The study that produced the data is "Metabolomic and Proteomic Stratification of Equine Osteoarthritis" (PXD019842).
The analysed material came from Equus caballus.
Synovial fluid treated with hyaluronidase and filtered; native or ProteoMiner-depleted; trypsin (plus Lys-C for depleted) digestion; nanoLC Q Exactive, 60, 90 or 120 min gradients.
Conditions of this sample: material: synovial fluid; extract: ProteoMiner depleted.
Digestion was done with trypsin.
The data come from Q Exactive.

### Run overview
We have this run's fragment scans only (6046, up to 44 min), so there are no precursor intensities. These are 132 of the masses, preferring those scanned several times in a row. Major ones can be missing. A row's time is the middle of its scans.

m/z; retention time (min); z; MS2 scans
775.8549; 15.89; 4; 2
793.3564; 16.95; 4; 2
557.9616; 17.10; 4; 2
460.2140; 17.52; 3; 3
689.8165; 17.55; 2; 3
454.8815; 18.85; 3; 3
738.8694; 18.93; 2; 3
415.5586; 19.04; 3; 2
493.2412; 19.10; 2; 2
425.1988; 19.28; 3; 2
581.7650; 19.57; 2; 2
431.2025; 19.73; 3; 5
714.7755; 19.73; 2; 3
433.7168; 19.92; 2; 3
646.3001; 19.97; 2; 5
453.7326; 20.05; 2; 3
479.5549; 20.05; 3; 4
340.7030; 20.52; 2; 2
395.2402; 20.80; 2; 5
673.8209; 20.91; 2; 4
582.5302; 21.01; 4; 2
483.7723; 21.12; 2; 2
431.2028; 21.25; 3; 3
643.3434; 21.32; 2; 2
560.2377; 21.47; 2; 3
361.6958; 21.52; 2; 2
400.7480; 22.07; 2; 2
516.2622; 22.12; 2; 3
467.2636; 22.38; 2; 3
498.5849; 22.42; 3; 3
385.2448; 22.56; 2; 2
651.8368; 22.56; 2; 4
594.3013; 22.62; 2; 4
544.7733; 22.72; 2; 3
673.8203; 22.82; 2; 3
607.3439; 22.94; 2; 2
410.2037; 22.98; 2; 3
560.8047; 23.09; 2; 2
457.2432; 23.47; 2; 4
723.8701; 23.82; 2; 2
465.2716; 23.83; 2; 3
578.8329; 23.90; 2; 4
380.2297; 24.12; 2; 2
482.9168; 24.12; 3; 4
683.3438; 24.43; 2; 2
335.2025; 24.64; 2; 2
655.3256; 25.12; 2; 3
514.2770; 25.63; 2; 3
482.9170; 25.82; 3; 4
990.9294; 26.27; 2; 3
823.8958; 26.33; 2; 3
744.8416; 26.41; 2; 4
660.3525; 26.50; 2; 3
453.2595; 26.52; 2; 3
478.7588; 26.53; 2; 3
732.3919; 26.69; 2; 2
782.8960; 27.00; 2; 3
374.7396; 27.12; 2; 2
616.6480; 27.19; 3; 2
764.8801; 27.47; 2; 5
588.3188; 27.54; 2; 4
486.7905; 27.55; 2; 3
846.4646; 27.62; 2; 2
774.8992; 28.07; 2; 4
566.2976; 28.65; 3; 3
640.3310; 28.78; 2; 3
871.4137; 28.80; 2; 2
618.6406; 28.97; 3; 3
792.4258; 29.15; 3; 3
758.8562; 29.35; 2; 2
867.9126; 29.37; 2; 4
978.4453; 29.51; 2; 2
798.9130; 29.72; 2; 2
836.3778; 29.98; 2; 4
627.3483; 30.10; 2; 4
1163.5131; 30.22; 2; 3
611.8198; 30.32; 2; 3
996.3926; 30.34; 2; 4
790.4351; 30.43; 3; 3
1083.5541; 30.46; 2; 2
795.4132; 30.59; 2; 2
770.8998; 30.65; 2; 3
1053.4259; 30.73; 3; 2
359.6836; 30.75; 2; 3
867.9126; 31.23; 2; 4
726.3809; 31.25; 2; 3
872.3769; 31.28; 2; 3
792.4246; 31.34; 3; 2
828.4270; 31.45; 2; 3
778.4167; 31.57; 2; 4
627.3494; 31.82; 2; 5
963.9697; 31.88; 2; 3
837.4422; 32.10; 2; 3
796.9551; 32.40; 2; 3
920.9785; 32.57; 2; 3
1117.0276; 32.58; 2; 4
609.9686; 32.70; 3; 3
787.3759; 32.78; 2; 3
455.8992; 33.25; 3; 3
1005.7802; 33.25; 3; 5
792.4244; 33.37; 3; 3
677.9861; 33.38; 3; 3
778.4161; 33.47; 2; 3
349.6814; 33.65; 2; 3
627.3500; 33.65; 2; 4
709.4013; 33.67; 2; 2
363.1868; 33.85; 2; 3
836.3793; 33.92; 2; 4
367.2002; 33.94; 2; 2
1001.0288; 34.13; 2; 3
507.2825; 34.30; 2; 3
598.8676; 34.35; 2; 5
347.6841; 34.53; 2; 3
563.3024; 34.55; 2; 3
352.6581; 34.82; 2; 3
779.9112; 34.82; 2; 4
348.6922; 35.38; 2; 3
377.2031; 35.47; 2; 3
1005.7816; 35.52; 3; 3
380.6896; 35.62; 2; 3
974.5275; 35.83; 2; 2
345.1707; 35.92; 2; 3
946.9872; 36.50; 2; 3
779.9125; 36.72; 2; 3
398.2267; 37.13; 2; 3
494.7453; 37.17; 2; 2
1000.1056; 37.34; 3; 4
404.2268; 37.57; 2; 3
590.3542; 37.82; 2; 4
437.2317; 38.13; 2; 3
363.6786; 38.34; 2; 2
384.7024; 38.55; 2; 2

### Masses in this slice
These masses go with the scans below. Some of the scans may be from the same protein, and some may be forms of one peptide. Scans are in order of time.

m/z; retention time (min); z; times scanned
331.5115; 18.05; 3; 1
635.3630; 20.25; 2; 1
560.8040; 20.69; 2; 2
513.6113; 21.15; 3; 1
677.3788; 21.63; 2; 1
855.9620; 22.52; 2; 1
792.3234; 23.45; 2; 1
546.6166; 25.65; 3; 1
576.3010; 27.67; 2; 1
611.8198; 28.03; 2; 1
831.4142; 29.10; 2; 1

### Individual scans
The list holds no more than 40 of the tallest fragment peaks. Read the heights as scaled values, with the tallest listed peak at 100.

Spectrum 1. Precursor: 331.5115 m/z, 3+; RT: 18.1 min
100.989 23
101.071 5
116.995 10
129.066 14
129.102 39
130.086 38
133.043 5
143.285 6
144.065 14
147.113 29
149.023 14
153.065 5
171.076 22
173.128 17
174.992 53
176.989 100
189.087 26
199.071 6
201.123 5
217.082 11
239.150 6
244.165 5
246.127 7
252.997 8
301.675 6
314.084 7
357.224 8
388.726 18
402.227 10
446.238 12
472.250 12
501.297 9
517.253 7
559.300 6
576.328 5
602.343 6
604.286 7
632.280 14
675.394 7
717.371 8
Fragment assignments:
m/z 147.113: y1
m/z 576.328: y4
m/z 675.394: y5
m/z 388.726: y6(2+)
m/z 446.238: y7(2+)
m/z 217.082: b2
m/z 129.102: y1-18
m/z 130.086: y1-17
m/z 559.300: y4-17
m/z 199.071: b2-18
m/z 189.087: a2
m/z 357.224: internal-TVR
m/z 472.250: internal-DTVR
m/z 517.253: internal-TVRC[+57.0215]
m/z 133.043: imm(C(cam))
ID: TDTVRC[+57.0215]IK, 0.99

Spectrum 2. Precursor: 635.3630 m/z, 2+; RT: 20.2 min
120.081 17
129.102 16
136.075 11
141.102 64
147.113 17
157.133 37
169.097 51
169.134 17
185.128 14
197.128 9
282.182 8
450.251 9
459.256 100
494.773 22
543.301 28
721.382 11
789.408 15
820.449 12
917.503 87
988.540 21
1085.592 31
Fragment assignments:
m/z 147.113: y1
m/z 721.382: y6
m/z 820.449: y7
m/z 917.503: y8
m/z 459.256: y8(2+)
m/z 988.540: y9
m/z 494.773: y9(2+)
m/z 1085.592: y10
m/z 543.301: y10(2+)
m/z 185.128: b2
m/z 282.182: b3
m/z 129.102: y1-18
m/z 450.251: y8-18(2+)
m/z 157.133: a2
m/z 141.102: internal-PA-28
m/z 169.097: internal-PA
m/z 169.134: internal-PV-28
m/z 197.128: internal-PV
ID: ALPAPVERTTSK, 0.99

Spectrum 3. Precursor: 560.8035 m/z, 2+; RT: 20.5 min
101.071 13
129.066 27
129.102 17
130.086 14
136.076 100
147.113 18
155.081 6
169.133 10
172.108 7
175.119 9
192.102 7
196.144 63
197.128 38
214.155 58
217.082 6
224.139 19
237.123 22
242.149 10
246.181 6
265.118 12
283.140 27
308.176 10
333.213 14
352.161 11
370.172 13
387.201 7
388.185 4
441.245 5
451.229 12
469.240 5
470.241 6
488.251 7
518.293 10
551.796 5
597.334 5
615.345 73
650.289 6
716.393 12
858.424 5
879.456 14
Fragment assignments:
m/z 147.113: y1
m/z 246.181: y2
m/z 333.213: y3
m/z 518.293: y5
m/z 615.345: y6
m/z 308.176: y6(2+)
m/z 716.393: y7
m/z 879.456: y8
m/z 242.149: b2
m/z 129.102: y1-18
m/z 130.086: y1-17
m/z 597.334: y6-18
m/z 224.139: b2-18
m/z 387.201: b3-18
m/z 388.185: b3-17
m/z 488.251: b4-18
m/z 101.071: a1
m/z 214.155: a2
m/z 551.796: parent-18(2+)
m/z 155.081: internal-PG
m/z 237.123: internal-YT-28
m/z 265.118: internal-YT
m/z 283.140: internal-PGQ
m/z 370.172: internal-PGQS
m/z 469.240: internal-PGQSV
m/z 136.076: imm(Y)
ID: QIYTPGQSVK, 0.99

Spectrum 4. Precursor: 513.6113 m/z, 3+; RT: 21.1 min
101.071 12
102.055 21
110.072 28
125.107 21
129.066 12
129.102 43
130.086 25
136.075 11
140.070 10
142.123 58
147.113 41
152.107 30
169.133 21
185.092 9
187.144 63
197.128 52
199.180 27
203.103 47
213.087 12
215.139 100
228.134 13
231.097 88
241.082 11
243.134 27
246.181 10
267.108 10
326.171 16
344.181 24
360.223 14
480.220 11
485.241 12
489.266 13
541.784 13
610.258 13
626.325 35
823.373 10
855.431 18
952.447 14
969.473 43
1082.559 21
Fragment assignments:
m/z 147.113: y1
m/z 246.181: y2
m/z 360.223: y3
m/z 489.266: y4
m/z 626.325: y5
m/z 855.431: y7
m/z 969.473: y8
m/z 485.241: y8(2+)
m/z 1082.559: y9
m/z 541.784: y9(2+)
m/z 215.139: b2
m/z 344.181: b3
m/z 129.102: y1-18
m/z 130.086: y1-17
m/z 952.447: y8-17
m/z 197.128: b2-18
m/z 326.171: b3-18
m/z 187.144: a2
m/z 203.103: internal-TE-28
m/z 213.087: internal-TE-18
m/z 228.134: internal-IN
m/z 231.097: internal-TE
m/z 243.134: internal-EI
m/z 267.108: internal-HE
m/z 480.220: internal-HENV
m/z 101.071: imm(Q)
m/z 102.055: imm(E)
m/z 110.072: imm(H)
ID: LTEIINTQHENVK, 0.99

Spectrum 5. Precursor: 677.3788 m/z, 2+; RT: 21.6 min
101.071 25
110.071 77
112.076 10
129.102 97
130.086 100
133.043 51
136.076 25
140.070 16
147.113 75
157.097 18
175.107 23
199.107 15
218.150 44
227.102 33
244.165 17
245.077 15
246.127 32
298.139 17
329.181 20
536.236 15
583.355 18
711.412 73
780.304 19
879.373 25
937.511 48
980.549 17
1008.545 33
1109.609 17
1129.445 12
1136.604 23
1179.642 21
Fragment assignments:
m/z 147.113: y1
m/z 218.150: y2
m/z 583.355: b5
m/z 711.412: b6
m/z 937.511: b8
m/z 1008.545: b9
m/z 1136.604: b10
m/z 129.102: y1-18
m/z 130.086: y1-17
m/z 329.181: y3-17
m/z 980.549: a9
m/z 199.107: internal-PE-28
m/z 227.102: internal-PE
m/z 298.139: internal-PEA
m/z 101.071: imm(Q)
ID: [+42.0106]-ATLRVQPEAQAK, 0.99

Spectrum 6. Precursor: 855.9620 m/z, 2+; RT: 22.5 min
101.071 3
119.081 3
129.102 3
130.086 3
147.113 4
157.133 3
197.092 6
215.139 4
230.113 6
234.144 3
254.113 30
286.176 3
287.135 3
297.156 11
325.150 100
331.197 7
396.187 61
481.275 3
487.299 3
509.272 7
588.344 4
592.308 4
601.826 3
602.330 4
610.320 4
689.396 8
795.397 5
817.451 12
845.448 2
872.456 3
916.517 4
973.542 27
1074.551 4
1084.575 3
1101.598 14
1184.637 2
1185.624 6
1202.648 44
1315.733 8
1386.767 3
Fragment assignments:
m/z 147.113: y1
m/z 234.144: y2
m/z 331.197: y3
m/z 487.299: y4
m/z 588.344: y5
m/z 689.396: y6
m/z 817.451: y7
m/z 916.517: y8
m/z 973.542: y9
m/z 1101.598: y10
m/z 1202.648: y11
m/z 601.826: y11(2+)
m/z 1315.733: y12
m/z 1386.767: y13
m/z 197.092: b2
m/z 254.113: b3
m/z 325.150: b4
m/z 396.187: b5
m/z 509.272: b6
m/z 610.320: b7
m/z 795.397: b9
m/z 129.102: y1-18
m/z 130.086: y1-17
m/z 1084.575: y10-17
m/z 1184.637: y11-18
m/z 1185.624: y11-17
m/z 592.308: b7-18
m/z 297.156: a4
m/z 481.275: a6
m/z 215.139: internal-IT
m/z 230.113: internal-TQ
m/z 286.176: internal-AIT
m/z 287.135: internal-TQG
m/z 101.071: imm(Q)
m/z 602.330: y11(2+) 13C
ID: VN[-17.0265]GAAITQGVQTTRPSK, 0.75

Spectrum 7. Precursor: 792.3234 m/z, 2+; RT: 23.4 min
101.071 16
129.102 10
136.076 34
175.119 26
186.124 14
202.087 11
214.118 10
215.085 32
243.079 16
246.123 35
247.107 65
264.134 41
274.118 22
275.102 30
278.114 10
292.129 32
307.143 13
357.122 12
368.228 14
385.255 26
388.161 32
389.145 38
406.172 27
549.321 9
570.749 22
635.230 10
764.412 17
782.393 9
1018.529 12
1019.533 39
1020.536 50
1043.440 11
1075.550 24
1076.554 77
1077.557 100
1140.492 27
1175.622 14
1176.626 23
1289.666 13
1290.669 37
Fragment assignments:
m/z 307.143: y2
m/z 1043.440: y8
m/z 1140.492: y9
m/z 570.749: y9(2+)
m/z 243.079: b2
m/z 357.122: b3
m/z 129.102: y1-18
m/z 215.085: a2
ID: C[+39.9949]VNSPGSFRC[+57.0215]EC[+57.0215]K, 0.40

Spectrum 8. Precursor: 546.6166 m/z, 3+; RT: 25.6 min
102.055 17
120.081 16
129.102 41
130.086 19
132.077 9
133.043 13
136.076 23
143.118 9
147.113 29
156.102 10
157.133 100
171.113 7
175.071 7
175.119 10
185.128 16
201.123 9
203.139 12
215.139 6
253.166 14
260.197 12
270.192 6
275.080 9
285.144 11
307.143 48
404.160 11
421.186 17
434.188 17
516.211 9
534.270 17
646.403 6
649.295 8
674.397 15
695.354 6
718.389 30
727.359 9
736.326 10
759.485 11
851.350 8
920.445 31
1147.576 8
Fragment assignments:
m/z 147.113: y1
m/z 307.143: y2
m/z 421.186: y3
m/z 534.270: y4
m/z 649.295: y5
m/z 736.326: y6
m/z 851.350: y7
m/z 727.359: y12(2+)
m/z 185.128: b2
m/z 674.397: b6
m/z 129.102: y1-18
m/z 130.086: y1-17
m/z 404.160: y3-17
m/z 157.133: a2
m/z 646.403: a6
m/z 143.118: internal-GL-28
m/z 171.113: internal-GL
m/z 270.192: internal-LR
m/z 275.080: internal-NC[+57.0215]
m/z 133.043: imm(C(cam))
m/z 136.076: imm(Y)
ID: AILRYGLDSDLNC[+57.0215]K, 0.99

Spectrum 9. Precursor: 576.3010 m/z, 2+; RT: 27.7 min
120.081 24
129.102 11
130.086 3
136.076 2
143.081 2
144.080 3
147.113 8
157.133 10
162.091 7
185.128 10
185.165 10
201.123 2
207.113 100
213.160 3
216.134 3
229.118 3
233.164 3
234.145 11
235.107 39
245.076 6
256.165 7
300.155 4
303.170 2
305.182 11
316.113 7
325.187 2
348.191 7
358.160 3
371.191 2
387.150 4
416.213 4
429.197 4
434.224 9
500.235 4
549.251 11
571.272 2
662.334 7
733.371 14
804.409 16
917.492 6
Fragment assignments:
m/z 147.113: y1
m/z 234.145: y2
m/z 305.182: y3
m/z 434.224: y4
m/z 549.251: y5
m/z 662.334: y6
m/z 733.371: y7
m/z 804.409: y8
m/z 917.492: y9
m/z 235.107: b2
m/z 348.191: b3
m/z 129.102: y1-18
m/z 130.086: y1-17
m/z 216.134: y2-18
m/z 416.213: y4-18
m/z 207.113: a2
m/z 143.081: internal-AA
m/z 157.133: internal-LA-28
m/z 185.128: internal-LA
m/z 201.123: internal-ID-28
m/z 229.118: internal-ID
m/z 245.076: internal-DE
m/z 256.165: internal-LAA
m/z 300.155: internal-AID
m/z 316.113: internal-DEA
m/z 358.160: internal-IDE
m/z 371.191: internal-AAID
m/z 429.197: internal-AIDE
m/z 120.081: imm(F)
ID: SFLAAIDEASK, 0.99

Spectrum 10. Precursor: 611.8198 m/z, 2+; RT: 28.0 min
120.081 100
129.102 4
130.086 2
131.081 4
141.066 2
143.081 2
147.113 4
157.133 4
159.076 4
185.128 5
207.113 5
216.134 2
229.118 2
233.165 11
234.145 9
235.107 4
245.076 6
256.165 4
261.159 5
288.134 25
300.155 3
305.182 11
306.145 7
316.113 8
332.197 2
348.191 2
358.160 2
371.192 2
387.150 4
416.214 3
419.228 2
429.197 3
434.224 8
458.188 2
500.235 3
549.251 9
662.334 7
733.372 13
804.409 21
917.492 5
Relative to scan 9, this peptide measures about 71.04 Da heavier. Recurring here: scan 9's y2, y3, y4, y5, y6, y7, y8 and y9. Moved by the same mass: scan 9's b2 to 306.145 (b3 here), b3 to 419.228 (b4 here).
Fragment assignments:
m/z 147.113: y1
m/z 234.145: y2
m/z 305.182: y3
m/z 434.224: y4
m/z 549.251: y5
m/z 662.334: y6
m/z 733.372: y7
m/z 804.409: y8
m/z 917.492: y9
m/z 159.076: b2
m/z 306.145: b3
m/z 419.228: b4
m/z 129.102: y1-18
m/z 130.086: y1-17
m/z 216.134: y2-18
m/z 416.214: y4-18
m/z 141.066: b2-18
m/z 288.134: b3-18
m/z 131.081: a2
m/z 143.081: internal-AA
m/z 157.133: internal-LA-28
m/z 185.128: internal-LA
m/z 207.113: internal-SF-28
m/z 229.118: internal-ID
m/z 233.165: internal-FL-28
m/z 235.107: internal-SF
m/z 245.076: internal-DE
m/z 256.165: internal-LAA
m/z 261.159: internal-FL
m/z 300.155: internal-AID
m/z 316.113: internal-DEA
m/z 332.197: internal-FLA
m/z 348.191: internal-SFL
m/z 358.160: internal-IDE
m/z 371.192: internal-AAID
m/z 429.197: internal-AIDE
m/z 120.081: imm(F)
ID: ASFLAAIDEASK, 0.99

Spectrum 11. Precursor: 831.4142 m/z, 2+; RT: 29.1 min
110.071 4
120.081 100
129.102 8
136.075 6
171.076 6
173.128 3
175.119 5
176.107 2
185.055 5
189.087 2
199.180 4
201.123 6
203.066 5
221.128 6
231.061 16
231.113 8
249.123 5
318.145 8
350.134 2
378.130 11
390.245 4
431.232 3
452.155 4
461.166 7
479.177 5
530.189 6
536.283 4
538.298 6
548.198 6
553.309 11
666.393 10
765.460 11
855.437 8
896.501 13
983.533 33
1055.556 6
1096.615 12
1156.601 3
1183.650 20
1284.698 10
Fragment assignments:
m/z 390.245: y3
m/z 553.309: y4
m/z 666.393: y5
m/z 765.460: y6
m/z 896.501: y7
m/z 983.533: y8
m/z 1096.615: y9
m/z 1183.650: y10
m/z 1284.698: y11
m/z 231.061: b2
m/z 378.130: b3
m/z 479.177: b4
m/z 129.102: y1-18
m/z 536.283: y4-17
m/z 461.166: b4-18
m/z 548.198: b5-18
m/z 203.066: a2
m/z 350.134: a3
m/z 171.076: internal-TS-18
m/z 173.128: internal-SL-28
m/z 189.087: internal-TS
m/z 201.123: internal-SL
m/z 221.128: internal-FT-28
m/z 231.113: internal-FT-18
m/z 249.123: internal-FT
m/z 318.145: internal-SMV
m/z 431.232: internal-LSMV
m/z 120.081: imm(F)
m/z 136.075: imm(Y)
ID: DDFTSLSMVLYSRK, 0.99

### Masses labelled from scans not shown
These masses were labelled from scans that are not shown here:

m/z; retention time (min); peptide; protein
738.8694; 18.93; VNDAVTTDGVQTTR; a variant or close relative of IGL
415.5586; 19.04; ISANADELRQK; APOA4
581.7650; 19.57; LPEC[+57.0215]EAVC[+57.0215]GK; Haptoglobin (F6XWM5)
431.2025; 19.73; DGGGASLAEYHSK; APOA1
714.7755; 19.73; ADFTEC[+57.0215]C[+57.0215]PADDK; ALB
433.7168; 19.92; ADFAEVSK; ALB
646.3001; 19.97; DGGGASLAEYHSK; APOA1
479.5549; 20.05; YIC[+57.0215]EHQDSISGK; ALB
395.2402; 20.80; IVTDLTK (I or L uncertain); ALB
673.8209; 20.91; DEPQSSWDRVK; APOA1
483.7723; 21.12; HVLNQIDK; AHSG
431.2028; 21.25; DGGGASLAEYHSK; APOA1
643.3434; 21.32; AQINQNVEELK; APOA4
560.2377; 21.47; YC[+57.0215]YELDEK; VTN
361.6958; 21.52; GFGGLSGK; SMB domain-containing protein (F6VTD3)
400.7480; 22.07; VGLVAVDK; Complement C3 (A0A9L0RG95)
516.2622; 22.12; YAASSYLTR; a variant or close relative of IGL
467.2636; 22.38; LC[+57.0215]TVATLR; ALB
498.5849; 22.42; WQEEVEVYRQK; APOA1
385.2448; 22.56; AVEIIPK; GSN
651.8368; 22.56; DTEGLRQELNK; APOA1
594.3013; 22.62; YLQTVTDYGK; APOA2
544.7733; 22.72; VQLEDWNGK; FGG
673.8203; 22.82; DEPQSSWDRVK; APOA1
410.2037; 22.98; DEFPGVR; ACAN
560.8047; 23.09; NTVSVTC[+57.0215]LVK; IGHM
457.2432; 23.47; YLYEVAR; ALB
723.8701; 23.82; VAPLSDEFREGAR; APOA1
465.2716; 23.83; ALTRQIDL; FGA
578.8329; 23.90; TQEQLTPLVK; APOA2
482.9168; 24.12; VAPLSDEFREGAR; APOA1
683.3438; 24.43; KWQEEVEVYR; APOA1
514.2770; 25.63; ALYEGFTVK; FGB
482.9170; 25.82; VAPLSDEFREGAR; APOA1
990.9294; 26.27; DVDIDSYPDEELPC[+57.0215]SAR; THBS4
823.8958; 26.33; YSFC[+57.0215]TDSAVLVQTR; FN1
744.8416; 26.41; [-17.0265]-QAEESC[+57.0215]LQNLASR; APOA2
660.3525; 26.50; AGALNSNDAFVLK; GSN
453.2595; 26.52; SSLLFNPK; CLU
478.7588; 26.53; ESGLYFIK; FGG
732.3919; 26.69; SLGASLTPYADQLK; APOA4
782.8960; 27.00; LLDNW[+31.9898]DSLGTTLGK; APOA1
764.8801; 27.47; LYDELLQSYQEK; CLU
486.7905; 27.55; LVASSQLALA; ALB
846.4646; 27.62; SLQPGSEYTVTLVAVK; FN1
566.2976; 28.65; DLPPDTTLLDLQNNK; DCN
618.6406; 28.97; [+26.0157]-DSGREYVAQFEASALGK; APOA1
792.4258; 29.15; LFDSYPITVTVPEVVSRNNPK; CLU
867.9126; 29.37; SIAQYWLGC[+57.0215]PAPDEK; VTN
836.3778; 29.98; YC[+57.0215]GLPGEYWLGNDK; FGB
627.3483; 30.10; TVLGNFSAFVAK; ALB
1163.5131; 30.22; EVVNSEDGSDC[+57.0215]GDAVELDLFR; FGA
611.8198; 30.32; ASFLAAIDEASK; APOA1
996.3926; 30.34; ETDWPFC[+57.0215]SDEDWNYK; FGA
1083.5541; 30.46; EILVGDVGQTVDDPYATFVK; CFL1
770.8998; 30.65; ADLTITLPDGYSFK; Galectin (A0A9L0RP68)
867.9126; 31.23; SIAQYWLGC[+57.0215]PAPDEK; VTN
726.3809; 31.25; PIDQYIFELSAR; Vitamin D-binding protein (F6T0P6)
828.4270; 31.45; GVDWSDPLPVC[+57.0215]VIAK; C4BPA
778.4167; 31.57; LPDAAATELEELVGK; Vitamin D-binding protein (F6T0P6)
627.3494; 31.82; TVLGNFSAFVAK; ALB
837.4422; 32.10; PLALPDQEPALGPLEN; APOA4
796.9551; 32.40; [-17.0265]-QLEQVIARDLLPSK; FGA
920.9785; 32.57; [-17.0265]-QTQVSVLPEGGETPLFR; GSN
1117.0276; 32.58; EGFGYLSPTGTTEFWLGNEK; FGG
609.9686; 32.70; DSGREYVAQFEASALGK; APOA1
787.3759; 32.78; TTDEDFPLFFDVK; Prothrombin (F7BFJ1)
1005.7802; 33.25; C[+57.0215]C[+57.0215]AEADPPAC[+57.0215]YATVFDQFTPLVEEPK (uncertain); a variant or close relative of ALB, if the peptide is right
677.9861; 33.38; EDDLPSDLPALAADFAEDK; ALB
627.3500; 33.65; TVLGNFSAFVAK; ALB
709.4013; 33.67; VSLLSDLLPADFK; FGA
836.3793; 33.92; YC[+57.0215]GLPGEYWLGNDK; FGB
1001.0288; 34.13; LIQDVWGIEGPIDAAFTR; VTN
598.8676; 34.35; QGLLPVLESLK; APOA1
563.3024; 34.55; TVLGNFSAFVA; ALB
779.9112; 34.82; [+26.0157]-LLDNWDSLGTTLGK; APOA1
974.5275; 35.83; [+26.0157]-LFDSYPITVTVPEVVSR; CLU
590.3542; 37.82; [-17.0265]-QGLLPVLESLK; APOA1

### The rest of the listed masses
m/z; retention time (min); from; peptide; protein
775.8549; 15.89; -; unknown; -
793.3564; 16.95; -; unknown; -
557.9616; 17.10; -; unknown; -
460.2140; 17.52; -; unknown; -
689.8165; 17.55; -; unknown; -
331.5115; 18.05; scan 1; TDTVRC[+57.0215]IK; FBLN1
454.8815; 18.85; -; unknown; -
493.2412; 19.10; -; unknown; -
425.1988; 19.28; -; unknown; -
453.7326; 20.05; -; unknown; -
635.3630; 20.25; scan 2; ALPAPVERTTSK; IGHM
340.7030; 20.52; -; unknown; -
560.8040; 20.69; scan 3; QIYTPGQSVK; A2M
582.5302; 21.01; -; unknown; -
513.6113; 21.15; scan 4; LTEIINTQHENVK; GPD1
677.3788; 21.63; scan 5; [+42.0106]-ATLRVQPEAQAK; PSME1
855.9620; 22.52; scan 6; VN[-17.0265]GAAITQGVQTTRPSK (uncertain); a variant or close relative of IGL, if the peptide is right
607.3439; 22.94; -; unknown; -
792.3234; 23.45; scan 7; C[+39.9949]VNSPGSFRC[+57.0215]EC[+57.0215]K (only a guess); FBLN1, if the peptide is right
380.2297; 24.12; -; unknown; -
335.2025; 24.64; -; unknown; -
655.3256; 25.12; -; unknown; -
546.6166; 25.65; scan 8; AILRYGLDSDLNC[+57.0215]K; SERPINF1
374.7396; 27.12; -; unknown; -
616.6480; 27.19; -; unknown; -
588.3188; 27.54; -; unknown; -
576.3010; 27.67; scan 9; SFLAAIDEASK; APOA1
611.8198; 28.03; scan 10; ASFLAAIDEASK; APOA1
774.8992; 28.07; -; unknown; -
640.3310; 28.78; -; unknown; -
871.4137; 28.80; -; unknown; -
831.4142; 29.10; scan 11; DDFTSLSMVLYSRK; Vitamin D-binding protein (F6T0P6)
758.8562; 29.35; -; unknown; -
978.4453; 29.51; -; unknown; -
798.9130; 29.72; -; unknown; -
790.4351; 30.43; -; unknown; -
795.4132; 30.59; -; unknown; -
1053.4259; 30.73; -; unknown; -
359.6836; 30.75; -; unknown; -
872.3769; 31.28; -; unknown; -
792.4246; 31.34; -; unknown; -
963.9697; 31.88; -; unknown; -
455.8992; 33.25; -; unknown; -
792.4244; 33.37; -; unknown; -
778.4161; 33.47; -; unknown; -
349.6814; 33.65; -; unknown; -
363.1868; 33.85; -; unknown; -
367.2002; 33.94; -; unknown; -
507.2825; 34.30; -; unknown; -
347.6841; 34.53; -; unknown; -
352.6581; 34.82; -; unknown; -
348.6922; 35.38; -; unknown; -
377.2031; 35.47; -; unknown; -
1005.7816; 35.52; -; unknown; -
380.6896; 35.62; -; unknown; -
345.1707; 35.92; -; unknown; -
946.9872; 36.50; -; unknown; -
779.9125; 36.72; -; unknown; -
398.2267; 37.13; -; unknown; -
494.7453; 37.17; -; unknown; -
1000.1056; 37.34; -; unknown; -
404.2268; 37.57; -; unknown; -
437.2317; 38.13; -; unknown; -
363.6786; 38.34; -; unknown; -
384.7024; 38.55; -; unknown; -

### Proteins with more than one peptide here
- Scans 9 and 10: 2 peptides of Apolipoprotein A-I (APOA1, A0A9L0RR06). These scans cover residues 235-246 of its 251 residues.